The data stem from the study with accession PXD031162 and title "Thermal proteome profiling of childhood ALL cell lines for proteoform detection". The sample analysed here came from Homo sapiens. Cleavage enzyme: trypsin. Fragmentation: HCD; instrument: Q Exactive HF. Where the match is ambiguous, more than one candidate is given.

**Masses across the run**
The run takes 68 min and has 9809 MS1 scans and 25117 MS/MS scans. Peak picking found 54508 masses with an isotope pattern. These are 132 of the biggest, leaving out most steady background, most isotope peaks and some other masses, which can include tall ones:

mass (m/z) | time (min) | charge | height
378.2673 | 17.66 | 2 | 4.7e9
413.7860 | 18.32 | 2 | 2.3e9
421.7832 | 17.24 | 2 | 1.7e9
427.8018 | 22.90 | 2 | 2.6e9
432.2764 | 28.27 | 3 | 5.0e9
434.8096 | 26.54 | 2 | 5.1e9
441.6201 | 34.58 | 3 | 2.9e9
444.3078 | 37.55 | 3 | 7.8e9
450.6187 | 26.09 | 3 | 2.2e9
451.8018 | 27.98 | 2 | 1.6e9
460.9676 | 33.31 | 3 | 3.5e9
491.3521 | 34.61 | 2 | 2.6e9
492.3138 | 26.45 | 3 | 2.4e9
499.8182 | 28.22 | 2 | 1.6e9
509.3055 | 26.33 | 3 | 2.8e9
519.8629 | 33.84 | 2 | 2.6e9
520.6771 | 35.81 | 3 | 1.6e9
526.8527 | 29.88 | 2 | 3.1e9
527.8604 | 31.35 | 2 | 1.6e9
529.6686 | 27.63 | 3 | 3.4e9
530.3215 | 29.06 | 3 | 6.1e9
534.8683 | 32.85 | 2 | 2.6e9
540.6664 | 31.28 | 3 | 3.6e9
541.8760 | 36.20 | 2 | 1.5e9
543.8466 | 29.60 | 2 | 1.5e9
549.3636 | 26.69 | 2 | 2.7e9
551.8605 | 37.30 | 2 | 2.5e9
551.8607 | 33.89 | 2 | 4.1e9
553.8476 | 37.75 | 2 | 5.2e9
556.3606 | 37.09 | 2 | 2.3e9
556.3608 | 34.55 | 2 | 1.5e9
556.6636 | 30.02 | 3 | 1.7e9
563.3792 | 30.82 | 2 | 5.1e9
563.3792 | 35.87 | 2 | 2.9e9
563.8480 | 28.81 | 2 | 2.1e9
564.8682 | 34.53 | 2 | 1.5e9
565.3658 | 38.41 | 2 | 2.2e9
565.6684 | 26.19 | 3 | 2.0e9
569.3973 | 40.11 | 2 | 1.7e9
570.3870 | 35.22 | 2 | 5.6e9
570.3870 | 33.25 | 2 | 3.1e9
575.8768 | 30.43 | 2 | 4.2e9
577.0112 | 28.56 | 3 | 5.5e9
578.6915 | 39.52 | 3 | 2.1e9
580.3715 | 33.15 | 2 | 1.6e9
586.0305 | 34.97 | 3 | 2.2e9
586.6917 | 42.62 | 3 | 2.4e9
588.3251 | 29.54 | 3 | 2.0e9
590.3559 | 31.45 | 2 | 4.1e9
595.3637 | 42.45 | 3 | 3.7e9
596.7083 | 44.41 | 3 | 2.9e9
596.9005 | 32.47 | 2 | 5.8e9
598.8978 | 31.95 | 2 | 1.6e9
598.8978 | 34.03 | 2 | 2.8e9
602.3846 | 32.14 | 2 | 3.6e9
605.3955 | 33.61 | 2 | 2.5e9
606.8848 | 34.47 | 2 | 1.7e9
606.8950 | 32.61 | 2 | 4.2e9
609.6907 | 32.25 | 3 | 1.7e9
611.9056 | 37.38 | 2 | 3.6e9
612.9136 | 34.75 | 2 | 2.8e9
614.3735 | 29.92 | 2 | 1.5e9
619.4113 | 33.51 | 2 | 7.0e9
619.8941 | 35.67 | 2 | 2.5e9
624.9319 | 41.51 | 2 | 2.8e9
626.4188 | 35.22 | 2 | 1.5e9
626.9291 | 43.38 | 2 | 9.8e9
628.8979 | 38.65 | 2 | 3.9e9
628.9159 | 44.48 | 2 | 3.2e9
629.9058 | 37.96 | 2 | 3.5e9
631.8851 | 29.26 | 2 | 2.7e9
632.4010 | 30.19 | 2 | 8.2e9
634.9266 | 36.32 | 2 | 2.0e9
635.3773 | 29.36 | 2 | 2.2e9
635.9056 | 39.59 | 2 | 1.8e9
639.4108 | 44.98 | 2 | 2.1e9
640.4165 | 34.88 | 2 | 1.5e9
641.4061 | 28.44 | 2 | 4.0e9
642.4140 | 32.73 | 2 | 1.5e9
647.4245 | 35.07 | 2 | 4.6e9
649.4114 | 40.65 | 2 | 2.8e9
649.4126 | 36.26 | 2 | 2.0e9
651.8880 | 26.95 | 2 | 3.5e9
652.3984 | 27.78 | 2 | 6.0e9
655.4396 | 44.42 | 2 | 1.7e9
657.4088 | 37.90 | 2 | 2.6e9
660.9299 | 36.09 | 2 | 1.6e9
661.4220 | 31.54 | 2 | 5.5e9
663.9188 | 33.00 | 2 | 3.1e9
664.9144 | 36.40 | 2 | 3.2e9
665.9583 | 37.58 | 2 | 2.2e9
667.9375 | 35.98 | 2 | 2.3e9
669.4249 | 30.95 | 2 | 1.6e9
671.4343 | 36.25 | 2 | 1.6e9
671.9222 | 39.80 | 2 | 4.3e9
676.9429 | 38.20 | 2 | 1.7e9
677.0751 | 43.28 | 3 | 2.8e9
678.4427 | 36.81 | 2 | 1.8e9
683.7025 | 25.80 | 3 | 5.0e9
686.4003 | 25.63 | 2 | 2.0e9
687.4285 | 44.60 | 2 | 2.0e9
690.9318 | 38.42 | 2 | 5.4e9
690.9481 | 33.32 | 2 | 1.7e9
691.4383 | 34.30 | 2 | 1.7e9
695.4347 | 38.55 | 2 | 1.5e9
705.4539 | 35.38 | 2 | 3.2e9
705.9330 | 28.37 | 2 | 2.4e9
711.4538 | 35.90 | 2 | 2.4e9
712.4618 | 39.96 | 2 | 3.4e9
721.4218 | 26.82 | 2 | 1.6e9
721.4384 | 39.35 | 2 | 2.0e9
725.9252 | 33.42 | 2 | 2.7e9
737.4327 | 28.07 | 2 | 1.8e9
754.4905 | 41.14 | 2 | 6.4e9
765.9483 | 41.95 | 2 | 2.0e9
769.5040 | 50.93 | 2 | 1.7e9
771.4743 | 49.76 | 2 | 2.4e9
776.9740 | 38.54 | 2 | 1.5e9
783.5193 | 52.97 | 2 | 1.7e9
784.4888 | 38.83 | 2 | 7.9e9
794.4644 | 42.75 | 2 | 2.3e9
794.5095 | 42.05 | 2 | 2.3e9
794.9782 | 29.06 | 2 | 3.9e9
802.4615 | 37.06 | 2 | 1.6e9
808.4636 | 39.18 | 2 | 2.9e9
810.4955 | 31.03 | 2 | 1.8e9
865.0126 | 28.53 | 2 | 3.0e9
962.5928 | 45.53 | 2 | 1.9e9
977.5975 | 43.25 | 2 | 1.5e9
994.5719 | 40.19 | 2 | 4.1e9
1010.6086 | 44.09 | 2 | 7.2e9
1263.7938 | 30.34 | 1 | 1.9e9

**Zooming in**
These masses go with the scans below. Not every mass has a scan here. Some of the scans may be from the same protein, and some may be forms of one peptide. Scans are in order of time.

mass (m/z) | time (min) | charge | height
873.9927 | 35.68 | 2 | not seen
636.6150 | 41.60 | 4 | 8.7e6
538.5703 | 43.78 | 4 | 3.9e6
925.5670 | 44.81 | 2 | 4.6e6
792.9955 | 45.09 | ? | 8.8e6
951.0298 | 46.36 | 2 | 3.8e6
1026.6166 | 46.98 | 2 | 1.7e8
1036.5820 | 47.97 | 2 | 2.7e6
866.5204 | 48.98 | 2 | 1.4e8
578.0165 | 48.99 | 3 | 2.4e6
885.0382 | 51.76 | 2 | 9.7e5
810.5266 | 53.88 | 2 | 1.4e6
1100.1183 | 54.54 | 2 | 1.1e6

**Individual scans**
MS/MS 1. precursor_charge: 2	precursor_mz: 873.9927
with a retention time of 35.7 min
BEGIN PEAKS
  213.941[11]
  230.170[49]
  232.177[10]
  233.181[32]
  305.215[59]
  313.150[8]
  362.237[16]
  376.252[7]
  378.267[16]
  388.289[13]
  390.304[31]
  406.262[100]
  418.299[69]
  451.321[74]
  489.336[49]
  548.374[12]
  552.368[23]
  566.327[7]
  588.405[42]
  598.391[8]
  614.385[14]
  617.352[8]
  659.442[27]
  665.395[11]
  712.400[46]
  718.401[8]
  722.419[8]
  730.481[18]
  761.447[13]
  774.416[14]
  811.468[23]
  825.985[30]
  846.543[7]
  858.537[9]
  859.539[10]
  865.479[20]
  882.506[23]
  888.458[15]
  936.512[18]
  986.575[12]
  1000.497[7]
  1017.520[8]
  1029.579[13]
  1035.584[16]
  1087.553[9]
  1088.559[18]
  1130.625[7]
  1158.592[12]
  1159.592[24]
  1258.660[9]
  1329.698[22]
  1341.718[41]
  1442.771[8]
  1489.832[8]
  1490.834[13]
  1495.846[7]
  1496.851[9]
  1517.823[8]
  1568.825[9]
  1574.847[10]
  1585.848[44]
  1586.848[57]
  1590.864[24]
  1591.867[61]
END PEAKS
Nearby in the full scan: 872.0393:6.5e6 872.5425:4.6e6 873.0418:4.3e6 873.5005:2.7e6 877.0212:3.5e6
Annotated peaks: {"451.321": "y1 +K(tmtpro)", "552.368": "y2 +T", "712.400": "y3 +C(cam)", "811.468": "y4 +V", "882.506": "y5 +A", "1029.579": "y6 +F", "1130.625": "y7 +T", "1341.718": "y9 +PN", "406.262": "b1 +(tmtpro)-T", "718.401": "b4 +PNT", "865.479": "b5 +F", "936.512": "b6 +A", "1035.584": "b7 +V", "378.267": "a1", "313.150": "int. PNT", "305.215": "whole tag"}
Proposed peptides:
- (tmtpro)-TPNTFAVC(cam)TK(tmtpro) (high)
Probable second peptide in the scan: (tmtpro)-IAVAAQNC(cam)YK(tmtpro), charge 2, m/z 873.50; its peaks: b2 489.336, b3 588.405, y2 614.385, b4 659.442, b5 730.481, y3 774.416, b6 858.537, y4 888.458, y6 1087.553, y7 1158.592

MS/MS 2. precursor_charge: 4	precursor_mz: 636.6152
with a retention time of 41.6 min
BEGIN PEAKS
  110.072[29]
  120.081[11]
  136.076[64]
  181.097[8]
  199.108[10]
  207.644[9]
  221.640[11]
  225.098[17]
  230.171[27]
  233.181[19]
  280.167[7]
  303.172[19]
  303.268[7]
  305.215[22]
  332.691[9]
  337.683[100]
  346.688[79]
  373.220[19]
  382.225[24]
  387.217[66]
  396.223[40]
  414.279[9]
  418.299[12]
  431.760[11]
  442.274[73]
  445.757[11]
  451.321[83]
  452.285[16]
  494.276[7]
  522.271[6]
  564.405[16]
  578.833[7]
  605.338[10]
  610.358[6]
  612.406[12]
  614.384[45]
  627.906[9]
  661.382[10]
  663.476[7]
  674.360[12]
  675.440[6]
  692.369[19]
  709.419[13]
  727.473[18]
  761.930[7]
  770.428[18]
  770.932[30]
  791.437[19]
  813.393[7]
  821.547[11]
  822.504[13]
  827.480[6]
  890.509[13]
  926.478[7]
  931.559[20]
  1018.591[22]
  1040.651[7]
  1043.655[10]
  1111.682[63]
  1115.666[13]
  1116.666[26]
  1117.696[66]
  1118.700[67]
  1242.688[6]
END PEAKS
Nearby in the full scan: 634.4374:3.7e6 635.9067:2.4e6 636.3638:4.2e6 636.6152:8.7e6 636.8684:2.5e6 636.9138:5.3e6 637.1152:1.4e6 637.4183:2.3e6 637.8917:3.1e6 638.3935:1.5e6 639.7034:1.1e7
Annotated peaks: {"451.321": "y1 +K(tmtpro)", "614.384": "y2 +Y", "727.473": "y3 +L", "931.559": "y5 +GF", "1018.591": "y6 +S", "1242.688": "y8 +SH", "770.428": "y11^2 +PTV", "442.274": "b1 +(tmtpro)-H", "221.640": "b1^2", "605.338": "b2 +Y", "303.172": "b2^2", "692.369": "b3 +S", "346.688": "b3^2", "791.437": "b4 +V", "396.223": "b4^2", "890.509": "b5 +V", "445.757": "b5^2", "674.360": "b3-18", "337.683": "b3-18^2", "387.217": "b4-18^2", "414.279": "a1", "181.097": "int. PT-18", "199.108": "int. PT", "225.098": "int. SH", "522.271": "int. PTVSH", "110.072": "immonium H", "120.081": "immonium F", "136.076": "immonium Y", "305.215": "whole tag", "770.932": "y11^2 13C"}
Proposed peptides:
- (tmtpro)-HYSVVLPTVSHSGFLYK(tmtpro) picked at isotope +1 (high)

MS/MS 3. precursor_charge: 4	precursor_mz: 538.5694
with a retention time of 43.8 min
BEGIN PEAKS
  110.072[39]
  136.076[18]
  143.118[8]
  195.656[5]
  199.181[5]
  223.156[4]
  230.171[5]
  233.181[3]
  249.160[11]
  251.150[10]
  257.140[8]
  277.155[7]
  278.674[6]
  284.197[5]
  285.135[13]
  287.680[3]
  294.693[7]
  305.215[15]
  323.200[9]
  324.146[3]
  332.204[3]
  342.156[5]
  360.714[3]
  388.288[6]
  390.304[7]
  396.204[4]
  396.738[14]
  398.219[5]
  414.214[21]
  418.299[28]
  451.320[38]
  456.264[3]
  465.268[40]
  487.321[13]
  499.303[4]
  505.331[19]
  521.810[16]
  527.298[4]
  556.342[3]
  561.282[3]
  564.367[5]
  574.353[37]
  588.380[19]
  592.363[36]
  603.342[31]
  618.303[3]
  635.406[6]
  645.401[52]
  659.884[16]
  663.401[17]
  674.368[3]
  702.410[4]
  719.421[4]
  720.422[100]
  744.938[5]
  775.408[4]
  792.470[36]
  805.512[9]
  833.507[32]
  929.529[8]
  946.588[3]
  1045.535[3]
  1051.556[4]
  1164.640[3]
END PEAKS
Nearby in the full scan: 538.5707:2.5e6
Annotated peaks: {"451.320": "y1 +K(tmtpro)", "588.380": "y2 +H", "294.693": "y2^2", "645.401": "y3 +G", "792.470": "y4 +F", "396.738": "y4^2", "929.529": "y5 +H", "465.268": "y5^2", "521.810": "y6^2 +L", "603.342": "y7^2 +Y", "659.884": "y8^2 +I", "744.938": "y10^2 +GL", "418.299": "b1 +(tmtpro)-L", "505.331": "b2 +S", "592.363": "b3 +S", "663.401": "b4 +A", "720.422": "b5 +G", "833.507": "b6 +L", "946.588": "b7 +I", "487.321": "b2-18", "574.353": "b3-18", "702.410": "b5-18", "390.304": "a1", "564.367": "a3", "635.406": "a4", "805.512": "a6", "223.156": "int. LH-28", "249.160": "int. IY-28", "251.150": "int. LH", "257.140": "int. HF-28", "277.155": "int. IY", "284.197": "int. GLI", "285.135": "int. HF", "342.156": "int. HFG", "398.219": "int. LHF", "414.214": "int. YLH", "527.298": "int. IYLH", "561.282": "int. YLHF", "110.072": "immonium H", "136.076": "immonium Y", "305.215": "whole tag"}
Proposed peptides:
- (tmtpro)-LSSAGLIYLHFGHK(tmtpro) (high)

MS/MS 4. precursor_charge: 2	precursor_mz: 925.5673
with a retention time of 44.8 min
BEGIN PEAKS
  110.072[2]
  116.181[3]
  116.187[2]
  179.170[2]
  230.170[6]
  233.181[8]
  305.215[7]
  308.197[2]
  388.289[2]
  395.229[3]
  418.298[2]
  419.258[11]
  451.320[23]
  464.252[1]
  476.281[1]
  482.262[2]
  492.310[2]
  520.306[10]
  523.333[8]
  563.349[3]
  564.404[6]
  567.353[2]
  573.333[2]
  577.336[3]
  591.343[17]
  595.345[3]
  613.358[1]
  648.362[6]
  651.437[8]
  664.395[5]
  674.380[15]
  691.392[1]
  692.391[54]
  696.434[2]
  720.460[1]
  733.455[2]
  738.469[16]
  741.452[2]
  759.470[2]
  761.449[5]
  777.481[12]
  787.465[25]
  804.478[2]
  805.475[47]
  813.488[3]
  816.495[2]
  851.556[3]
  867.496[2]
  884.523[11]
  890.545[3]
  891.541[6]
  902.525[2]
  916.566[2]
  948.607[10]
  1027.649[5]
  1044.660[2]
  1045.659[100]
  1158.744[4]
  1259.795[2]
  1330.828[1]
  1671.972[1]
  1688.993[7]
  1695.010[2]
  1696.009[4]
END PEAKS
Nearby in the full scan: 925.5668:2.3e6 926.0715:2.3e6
Annotated peaks: {"451.320": "y1 +K(tmtpro)", "564.404": "y2 +L", "651.437": "y3 +S", "738.469": "y4 +S", "851.556": "y5 +I", "948.607": "y6 +P", "1045.659": "y7 +P", "523.333": "y7^2", "1158.744": "y8 +I", "1259.795": "y9 +T", "1330.828": "y10 +A", "419.258": "b1 +(tmtpro)-N", "520.306": "b2 +T", "591.343": "b3 +A", "692.391": "b4 +T", "805.475": "b5 +I", "902.525": "b6 +P", "720.460": "y4-18", "1027.649": "y7-18", "573.333": "b3-18", "674.380": "b4-18", "787.465": "b5-18", "884.523": "b6-18", "492.310": "a2", "563.349": "a3", "664.395": "a4", "777.481": "a5", "916.566": "precursor-18^2", "308.197": "int. IPP", "395.229": "int. PPIS", "482.262": "int. PPISS", "595.345": "int. PPISSL", "305.215": "whole tag"}
Proposed peptides:
- (tmtpro)-NTATIPPISSLK(tmtpro) (high)

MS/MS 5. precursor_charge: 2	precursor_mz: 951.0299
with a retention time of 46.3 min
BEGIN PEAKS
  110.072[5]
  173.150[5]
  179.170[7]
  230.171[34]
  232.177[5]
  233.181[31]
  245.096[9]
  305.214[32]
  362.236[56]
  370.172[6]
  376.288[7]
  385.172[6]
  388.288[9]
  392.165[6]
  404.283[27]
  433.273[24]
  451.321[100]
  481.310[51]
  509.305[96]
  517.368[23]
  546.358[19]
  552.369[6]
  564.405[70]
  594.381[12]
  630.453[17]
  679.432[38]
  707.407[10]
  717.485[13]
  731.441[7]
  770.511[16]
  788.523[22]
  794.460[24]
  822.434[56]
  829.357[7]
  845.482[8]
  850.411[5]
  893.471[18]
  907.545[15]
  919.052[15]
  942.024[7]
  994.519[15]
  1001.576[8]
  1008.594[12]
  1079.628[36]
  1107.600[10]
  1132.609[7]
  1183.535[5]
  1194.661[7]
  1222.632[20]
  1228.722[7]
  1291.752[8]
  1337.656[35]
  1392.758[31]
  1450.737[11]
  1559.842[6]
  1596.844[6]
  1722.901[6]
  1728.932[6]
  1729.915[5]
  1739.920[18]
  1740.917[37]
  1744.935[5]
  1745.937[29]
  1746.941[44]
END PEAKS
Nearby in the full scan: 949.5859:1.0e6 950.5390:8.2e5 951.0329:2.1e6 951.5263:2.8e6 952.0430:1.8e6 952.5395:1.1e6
Annotated peaks: {"451.321": "y1 +K(tmtpro)", "564.405": "y2 +I", "679.432": "y3 +D", "794.460": "y4 +D", "907.545": "y5 +L", "1008.594": "y6 +T", "1079.628": "y7 +A", "1194.661": "y8 +D", "1392.758": "y10 +PT", "362.236": "b1 +(tmtpro)-G", "509.305": "b2 +F", "707.407": "b4 +PT", "822.434": "b5 +D", "893.471": "b6 +A", "994.519": "b7 +T", "1107.600": "b8 +L", "1222.632": "b9 +D", "1337.656": "b10 +D", "1450.737": "b11 +I", "481.310": "a2", "942.024": "precursor-18^2", "385.172": "int. PTDA", "305.214": "whole tag"}
Proposed peptides:
- (tmtpro)-GFPTDATLDDIK(tmtpro) (high)

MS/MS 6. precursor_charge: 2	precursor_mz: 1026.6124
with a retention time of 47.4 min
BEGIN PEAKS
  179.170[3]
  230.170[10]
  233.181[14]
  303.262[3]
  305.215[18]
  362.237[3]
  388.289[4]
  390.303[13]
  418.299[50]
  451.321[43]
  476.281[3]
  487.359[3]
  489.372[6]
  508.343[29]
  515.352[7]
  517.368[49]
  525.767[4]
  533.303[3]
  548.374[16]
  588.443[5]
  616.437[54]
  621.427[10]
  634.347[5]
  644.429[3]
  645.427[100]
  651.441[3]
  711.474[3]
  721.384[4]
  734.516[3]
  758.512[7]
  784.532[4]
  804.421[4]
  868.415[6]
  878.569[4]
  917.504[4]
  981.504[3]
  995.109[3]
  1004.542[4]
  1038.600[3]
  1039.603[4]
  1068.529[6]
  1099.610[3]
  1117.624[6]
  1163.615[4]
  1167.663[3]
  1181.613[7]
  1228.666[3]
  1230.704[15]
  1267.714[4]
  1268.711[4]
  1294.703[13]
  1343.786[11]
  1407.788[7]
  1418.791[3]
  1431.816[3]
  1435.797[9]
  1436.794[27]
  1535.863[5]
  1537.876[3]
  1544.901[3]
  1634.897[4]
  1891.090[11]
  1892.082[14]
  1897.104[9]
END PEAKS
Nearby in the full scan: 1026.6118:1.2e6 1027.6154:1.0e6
Annotated peaks: {"451.321": "y1 +K(tmtpro)", "548.374": "y2 +P", "645.427": "y3 +P", "758.512": "y4 +I", "362.237": "b1 +(tmtpro)-G", "476.281": "b2 +N", "533.303": "b3 +G", "634.347": "b4 +T", "721.384": "b5 +S", "868.415": "b6 +M(ox)", "981.504": "b7 +I", "1068.529": "b8 +S", "1181.613": "b9 +L", "1294.703": "b10 +I", "1407.788": "b11 +I", "804.421": "b6-64", "917.504": "b7-64", "1117.624": "b9-64", "1163.615": "b9-18", "1230.704": "b10-64", "1343.786": "b11-64", "305.215": "whole tag"}
Proposed peptides:
- (tmtpro)-GNGTSM(ox)ISLIIPPK(tmtpro) (fairly high)
Probable second peptide in the scan: (tmtpro)-LVVPATQC(cam)GSLIGK(tmtpro), charge 2, m/z 1026.12; its peaks: y2 508.343, b2 517.368, b3 616.437, y3 621.427, y4 734.516, b5 784.532, y6 878.569, y7 1038.600, y11 1435.797

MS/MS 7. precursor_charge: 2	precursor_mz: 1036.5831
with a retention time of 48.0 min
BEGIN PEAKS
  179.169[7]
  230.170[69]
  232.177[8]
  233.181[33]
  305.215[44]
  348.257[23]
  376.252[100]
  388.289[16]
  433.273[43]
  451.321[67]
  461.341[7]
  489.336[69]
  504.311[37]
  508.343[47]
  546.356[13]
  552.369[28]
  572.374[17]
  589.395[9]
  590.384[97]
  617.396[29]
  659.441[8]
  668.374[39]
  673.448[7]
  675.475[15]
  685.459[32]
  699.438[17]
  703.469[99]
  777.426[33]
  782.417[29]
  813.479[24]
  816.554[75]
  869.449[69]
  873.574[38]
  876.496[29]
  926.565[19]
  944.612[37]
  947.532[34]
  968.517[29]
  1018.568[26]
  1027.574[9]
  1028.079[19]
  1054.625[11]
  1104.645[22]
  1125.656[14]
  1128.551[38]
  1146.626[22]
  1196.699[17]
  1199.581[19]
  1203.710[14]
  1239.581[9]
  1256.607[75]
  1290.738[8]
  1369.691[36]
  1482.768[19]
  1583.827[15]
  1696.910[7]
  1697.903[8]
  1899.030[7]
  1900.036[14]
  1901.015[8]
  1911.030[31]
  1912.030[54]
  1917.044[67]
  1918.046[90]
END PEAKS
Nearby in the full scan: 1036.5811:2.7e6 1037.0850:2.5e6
Annotated peaks: {"451.321": "y1 +K(tmtpro)", "508.343": "y2 +G", "668.374": "y3 +C(cam)", "782.417": "y4 +N", "869.449": "y5 +S", "968.517": "y6 +V", "1128.551": "y7 +C(cam)", "1199.581": "y8 +A", "1256.607": "y9 +G", "1369.691": "y10 +L", "1482.768": "y11 +L", "1583.827": "y12 +T", "1696.910": "y13 +L", "376.252": "b1 +(tmtpro)-A", "489.336": "b2 +L", "590.384": "b3 +T", "703.469": "b4 +L", "816.554": "b5 +L", "873.574": "b6 +G", "944.612": "b7 +A", "1104.645": "b8 +C(cam)", "1203.710": "b9 +V", "1290.738": "b10 +S", "1239.581": "y9-17", "572.374": "b3-18", "685.459": "b4-18", "348.257": "a1", "461.341": "a2", "675.475": "a4", "1027.574": "precursor-18^2", "305.215": "whole tag", "1028.079": "precursor-18^2 13C", "1697.903": "y13 13C"}
Proposed peptides:
- (tmtpro)-ALTLLGAC(cam)VSNC(cam)GK(tmtpro) (high)

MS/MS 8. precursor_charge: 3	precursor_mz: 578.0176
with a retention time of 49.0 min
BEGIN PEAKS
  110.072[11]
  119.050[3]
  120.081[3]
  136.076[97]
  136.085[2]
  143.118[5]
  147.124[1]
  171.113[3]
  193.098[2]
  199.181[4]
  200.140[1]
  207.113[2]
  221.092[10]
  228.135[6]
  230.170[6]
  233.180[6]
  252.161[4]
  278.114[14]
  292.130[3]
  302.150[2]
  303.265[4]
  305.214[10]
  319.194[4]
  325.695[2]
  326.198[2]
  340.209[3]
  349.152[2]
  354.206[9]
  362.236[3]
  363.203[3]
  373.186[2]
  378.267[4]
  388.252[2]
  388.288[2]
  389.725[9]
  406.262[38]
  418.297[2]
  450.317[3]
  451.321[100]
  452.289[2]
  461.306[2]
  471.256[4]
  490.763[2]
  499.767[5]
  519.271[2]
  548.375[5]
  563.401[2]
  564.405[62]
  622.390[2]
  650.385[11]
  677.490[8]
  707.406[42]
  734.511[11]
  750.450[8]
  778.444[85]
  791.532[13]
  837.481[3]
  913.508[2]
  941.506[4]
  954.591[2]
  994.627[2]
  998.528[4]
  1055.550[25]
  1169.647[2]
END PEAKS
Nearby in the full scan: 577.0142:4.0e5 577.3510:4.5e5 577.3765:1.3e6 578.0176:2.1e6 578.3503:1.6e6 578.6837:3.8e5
Annotated peaks: {"451.321": "y1 +K(tmtpro)", "564.405": "y2 +L", "677.490": "y3 +L", "734.511": "y4 +G", "791.532": "y5 +G", "954.591": "y6 +Y", "406.262": "b1 +(tmtpro)-T", "650.385": "b3 +PF", "707.406": "b4 +G", "778.444": "b5 +A", "941.506": "b6 +Y", "998.528": "b7 +G", "1055.550": "b8 +G", "378.267": "a1", "622.390": "a3", "750.450": "a5", "913.508": "a6", "143.118": "int. GL-28", "171.113": "int. GL", "193.098": "int. YG-28", "221.092": "int. YG", "228.135": "int. GGL", "278.114": "int. YGG", "292.130": "int. GAY", "302.150": "int. PFG", "349.152": "int. GAYG", "373.186": "int. PFGA", "120.081": "immonium F", "136.076": "immonium Y", "305.214": "whole tag"}
Proposed peptides:
- (tmtpro)-TPFGAYGGLLK(tmtpro) (high)

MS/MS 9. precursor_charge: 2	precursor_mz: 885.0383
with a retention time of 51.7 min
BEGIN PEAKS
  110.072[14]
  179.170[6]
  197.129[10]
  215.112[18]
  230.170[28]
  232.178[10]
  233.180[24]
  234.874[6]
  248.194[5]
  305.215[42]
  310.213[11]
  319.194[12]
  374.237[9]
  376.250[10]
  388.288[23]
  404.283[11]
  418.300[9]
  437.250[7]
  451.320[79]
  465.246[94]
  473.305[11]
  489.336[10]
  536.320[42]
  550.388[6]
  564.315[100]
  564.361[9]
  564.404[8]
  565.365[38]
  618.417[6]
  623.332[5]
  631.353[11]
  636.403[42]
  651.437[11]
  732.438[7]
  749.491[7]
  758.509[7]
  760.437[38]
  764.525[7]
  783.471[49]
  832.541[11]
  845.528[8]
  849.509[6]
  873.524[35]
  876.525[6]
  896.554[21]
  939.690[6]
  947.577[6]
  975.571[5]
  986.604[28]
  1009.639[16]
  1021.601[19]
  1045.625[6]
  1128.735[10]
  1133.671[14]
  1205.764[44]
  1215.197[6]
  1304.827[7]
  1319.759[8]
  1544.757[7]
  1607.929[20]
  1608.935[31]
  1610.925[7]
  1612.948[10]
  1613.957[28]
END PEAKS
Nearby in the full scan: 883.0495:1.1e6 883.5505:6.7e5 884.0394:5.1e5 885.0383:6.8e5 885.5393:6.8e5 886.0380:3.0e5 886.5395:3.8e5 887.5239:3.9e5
Annotated peaks: {"451.320": "y1 +K(tmtpro)", "565.365": "y2 +N", "636.403": "y3 +A", "783.471": "y4 +F", "896.554": "y5 +I", "1009.639": "y6 +L", "1205.764": "y8 +PV", "1304.827": "y9 +V", "465.246": "b1 +(tmtpro)-C(cam)", "564.315": "b2 +V", "760.437": "b4 +PV", "873.524": "b5 +L", "986.604": "b6 +I", "1133.671": "b7 +F", "437.250": "a1", "536.320": "a2", "732.438": "a4", "845.528": "a5", "876.525": "precursor-17^2", "197.129": "int. VP", "310.213": "int. PVL", "305.215": "whole tag"}
Proposed peptides:
- (tmtpro)-C(cam)VPVLIFANK(tmtpro) (high)

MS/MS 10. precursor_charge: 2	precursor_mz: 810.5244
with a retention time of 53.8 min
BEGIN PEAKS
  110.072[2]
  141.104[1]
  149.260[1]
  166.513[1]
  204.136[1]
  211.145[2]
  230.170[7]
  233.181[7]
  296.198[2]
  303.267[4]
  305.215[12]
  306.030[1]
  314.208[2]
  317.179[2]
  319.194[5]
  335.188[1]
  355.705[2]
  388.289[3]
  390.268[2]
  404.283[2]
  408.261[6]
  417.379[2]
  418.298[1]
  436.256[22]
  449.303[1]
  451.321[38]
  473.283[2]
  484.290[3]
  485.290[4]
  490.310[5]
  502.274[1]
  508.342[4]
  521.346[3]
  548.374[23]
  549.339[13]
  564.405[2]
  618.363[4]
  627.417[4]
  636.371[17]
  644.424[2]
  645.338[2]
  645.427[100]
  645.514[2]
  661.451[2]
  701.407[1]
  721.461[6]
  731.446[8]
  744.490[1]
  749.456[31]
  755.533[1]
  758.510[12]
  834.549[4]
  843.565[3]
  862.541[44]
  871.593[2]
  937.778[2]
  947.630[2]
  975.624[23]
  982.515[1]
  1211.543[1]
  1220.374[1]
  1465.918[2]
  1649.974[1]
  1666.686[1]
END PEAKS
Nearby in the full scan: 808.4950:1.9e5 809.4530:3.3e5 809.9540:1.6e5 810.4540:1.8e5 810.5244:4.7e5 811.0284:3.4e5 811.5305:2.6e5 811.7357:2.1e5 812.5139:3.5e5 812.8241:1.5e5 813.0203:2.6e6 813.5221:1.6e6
Compared with scan 6, the neutral mass is about 432.18 Da lighter. The peaks in common include scan 6's y1, y2, y3 and y4. Moved by the same mass: scan 6's b7 to 549.339 (b2 here), b10 to 862.541 (b5 here), b11 to 975.624 (b6 here).
Annotated peaks: {"451.321": "y1 +K(tmtpro)", "548.374": "y2 +P", "645.427": "y3 +P", "758.510": "y4 +I", "871.593": "y5 +I", "436.256": "b1 +(tmtpro)-M", "549.339": "b2 +I", "636.371": "b3 +S", "749.456": "b4 +L", "862.541": "b5 +I", "975.624": "b6 +I", "627.417": "y3-18", "618.363": "b3-18", "731.446": "b4-18", "408.261": "a1", "521.346": "a2", "721.461": "a4", "834.549": "a5", "947.630": "a6", "211.145": "int. IP", "296.198": "int. ISL-18", "314.208": "int. ISL", "305.215": "whole tag"}
Proposed peptides:
- (tmtpro)-MISLIIPPK(tmtpro) (high)

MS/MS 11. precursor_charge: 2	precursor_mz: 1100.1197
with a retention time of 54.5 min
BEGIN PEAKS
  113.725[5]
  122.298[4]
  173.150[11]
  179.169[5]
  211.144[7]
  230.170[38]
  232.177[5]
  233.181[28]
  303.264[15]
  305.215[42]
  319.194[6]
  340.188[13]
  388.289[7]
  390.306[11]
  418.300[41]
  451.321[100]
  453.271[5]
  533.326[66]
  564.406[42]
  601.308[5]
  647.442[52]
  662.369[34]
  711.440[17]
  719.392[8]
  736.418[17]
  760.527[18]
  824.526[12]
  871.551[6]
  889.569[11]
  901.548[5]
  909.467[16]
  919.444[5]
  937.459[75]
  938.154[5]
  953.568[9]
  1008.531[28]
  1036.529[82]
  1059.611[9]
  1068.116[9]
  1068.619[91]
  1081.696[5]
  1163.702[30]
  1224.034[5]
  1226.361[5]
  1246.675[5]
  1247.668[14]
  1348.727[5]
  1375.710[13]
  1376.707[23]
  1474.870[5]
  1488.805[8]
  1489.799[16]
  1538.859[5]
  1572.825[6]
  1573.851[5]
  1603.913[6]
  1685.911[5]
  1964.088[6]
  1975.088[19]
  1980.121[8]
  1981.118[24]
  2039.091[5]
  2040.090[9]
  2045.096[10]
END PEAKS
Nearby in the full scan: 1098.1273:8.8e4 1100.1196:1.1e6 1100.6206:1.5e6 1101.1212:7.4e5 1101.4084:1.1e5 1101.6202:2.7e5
Annotated peaks: {"451.321": "y1 +K(tmtpro)", "564.406": "y2 +I", "711.440": "y3 +M(ox)", "824.526": "y4 +I", "953.568": "y5 +E", "1163.702": "y7 +PL", "418.300": "b1 +(tmtpro)-L", "533.326": "b2 +D", "662.369": "b3 +E", "719.392": "b4 +G", "937.459": "b5 +W(diox)", "1036.529": "b6 +V", "1246.675": "b8 +PL", "1375.710": "b9 +E", "1488.805": "b10 +I", "647.442": "y3-64", "760.527": "y4-64", "889.569": "y5-64", "919.444": "b5-18", "390.306": "a1", "909.467": "a5", "1008.531": "a6", "1068.116": "precursor-64^2", "211.144": "int. PL", "340.188": "int. PLE", "453.271": "int. PLEI", "305.215": "whole tag"}
Proposed peptides:
- (tmtpro)-LDEGW(diox)VPLEIM(ox)IK(tmtpro) (fairly high)

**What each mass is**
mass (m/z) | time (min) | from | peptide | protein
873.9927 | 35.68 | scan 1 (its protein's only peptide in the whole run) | (tmtpro)-TPNTFAVC(cam)TK(tmtpro) | KIF1B (rests on one peptide)
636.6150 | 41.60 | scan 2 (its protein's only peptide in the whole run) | (tmtpro)-HYSVVLPTVSHSGFLYK(tmtpro) picked at isotope +1 | ARAP1 (rests on one peptide)
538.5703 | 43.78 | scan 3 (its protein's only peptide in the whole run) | (tmtpro)-LSSAGLIYLHFGHK(tmtpro) | MYG1 (rests on one peptide)
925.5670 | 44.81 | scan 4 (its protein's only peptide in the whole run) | (tmtpro)-NTATIPPISSLK(tmtpro) | MMS22L (rests on one peptide)
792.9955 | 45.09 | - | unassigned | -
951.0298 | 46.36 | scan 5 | (tmtpro)-GFPTDATLDDIK(tmtpro) | SSB
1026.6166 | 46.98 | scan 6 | (tmtpro)-GNGTSM(ox)ISLIIPPK(tmtpro) | ETF1
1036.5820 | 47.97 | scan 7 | (tmtpro)-ALTLLGAC(cam)VSNC(cam)GK(tmtpro) | STAM
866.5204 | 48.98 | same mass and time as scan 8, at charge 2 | (tmtpro)-TPFGAYGGLLK(tmtpro) | ACAA2
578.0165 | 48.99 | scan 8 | (tmtpro)-TPFGAYGGLLK(tmtpro) | ACAA2
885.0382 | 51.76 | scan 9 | (tmtpro)-C(cam)VPVLIFANK(tmtpro) | ARL3
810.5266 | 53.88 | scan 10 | (tmtpro)-MISLIIPPK(tmtpro) | ETF1
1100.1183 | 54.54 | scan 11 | (tmtpro)-LDEGW(diox)VPLEIM(ox)IK(tmtpro) | SSB

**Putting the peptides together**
- Scans 5 and 11: 2 peptides of Lupus La protein (SSB, P05455). These scans cover residues 42-54 and 117-128 of its 408 residues.
- Scans 6 and 10: 2 peptides of Eukaryotic peptide chain release factor subunit 1 (ETF1, P62495). These scans cover residues 29-42 of its 437 residues.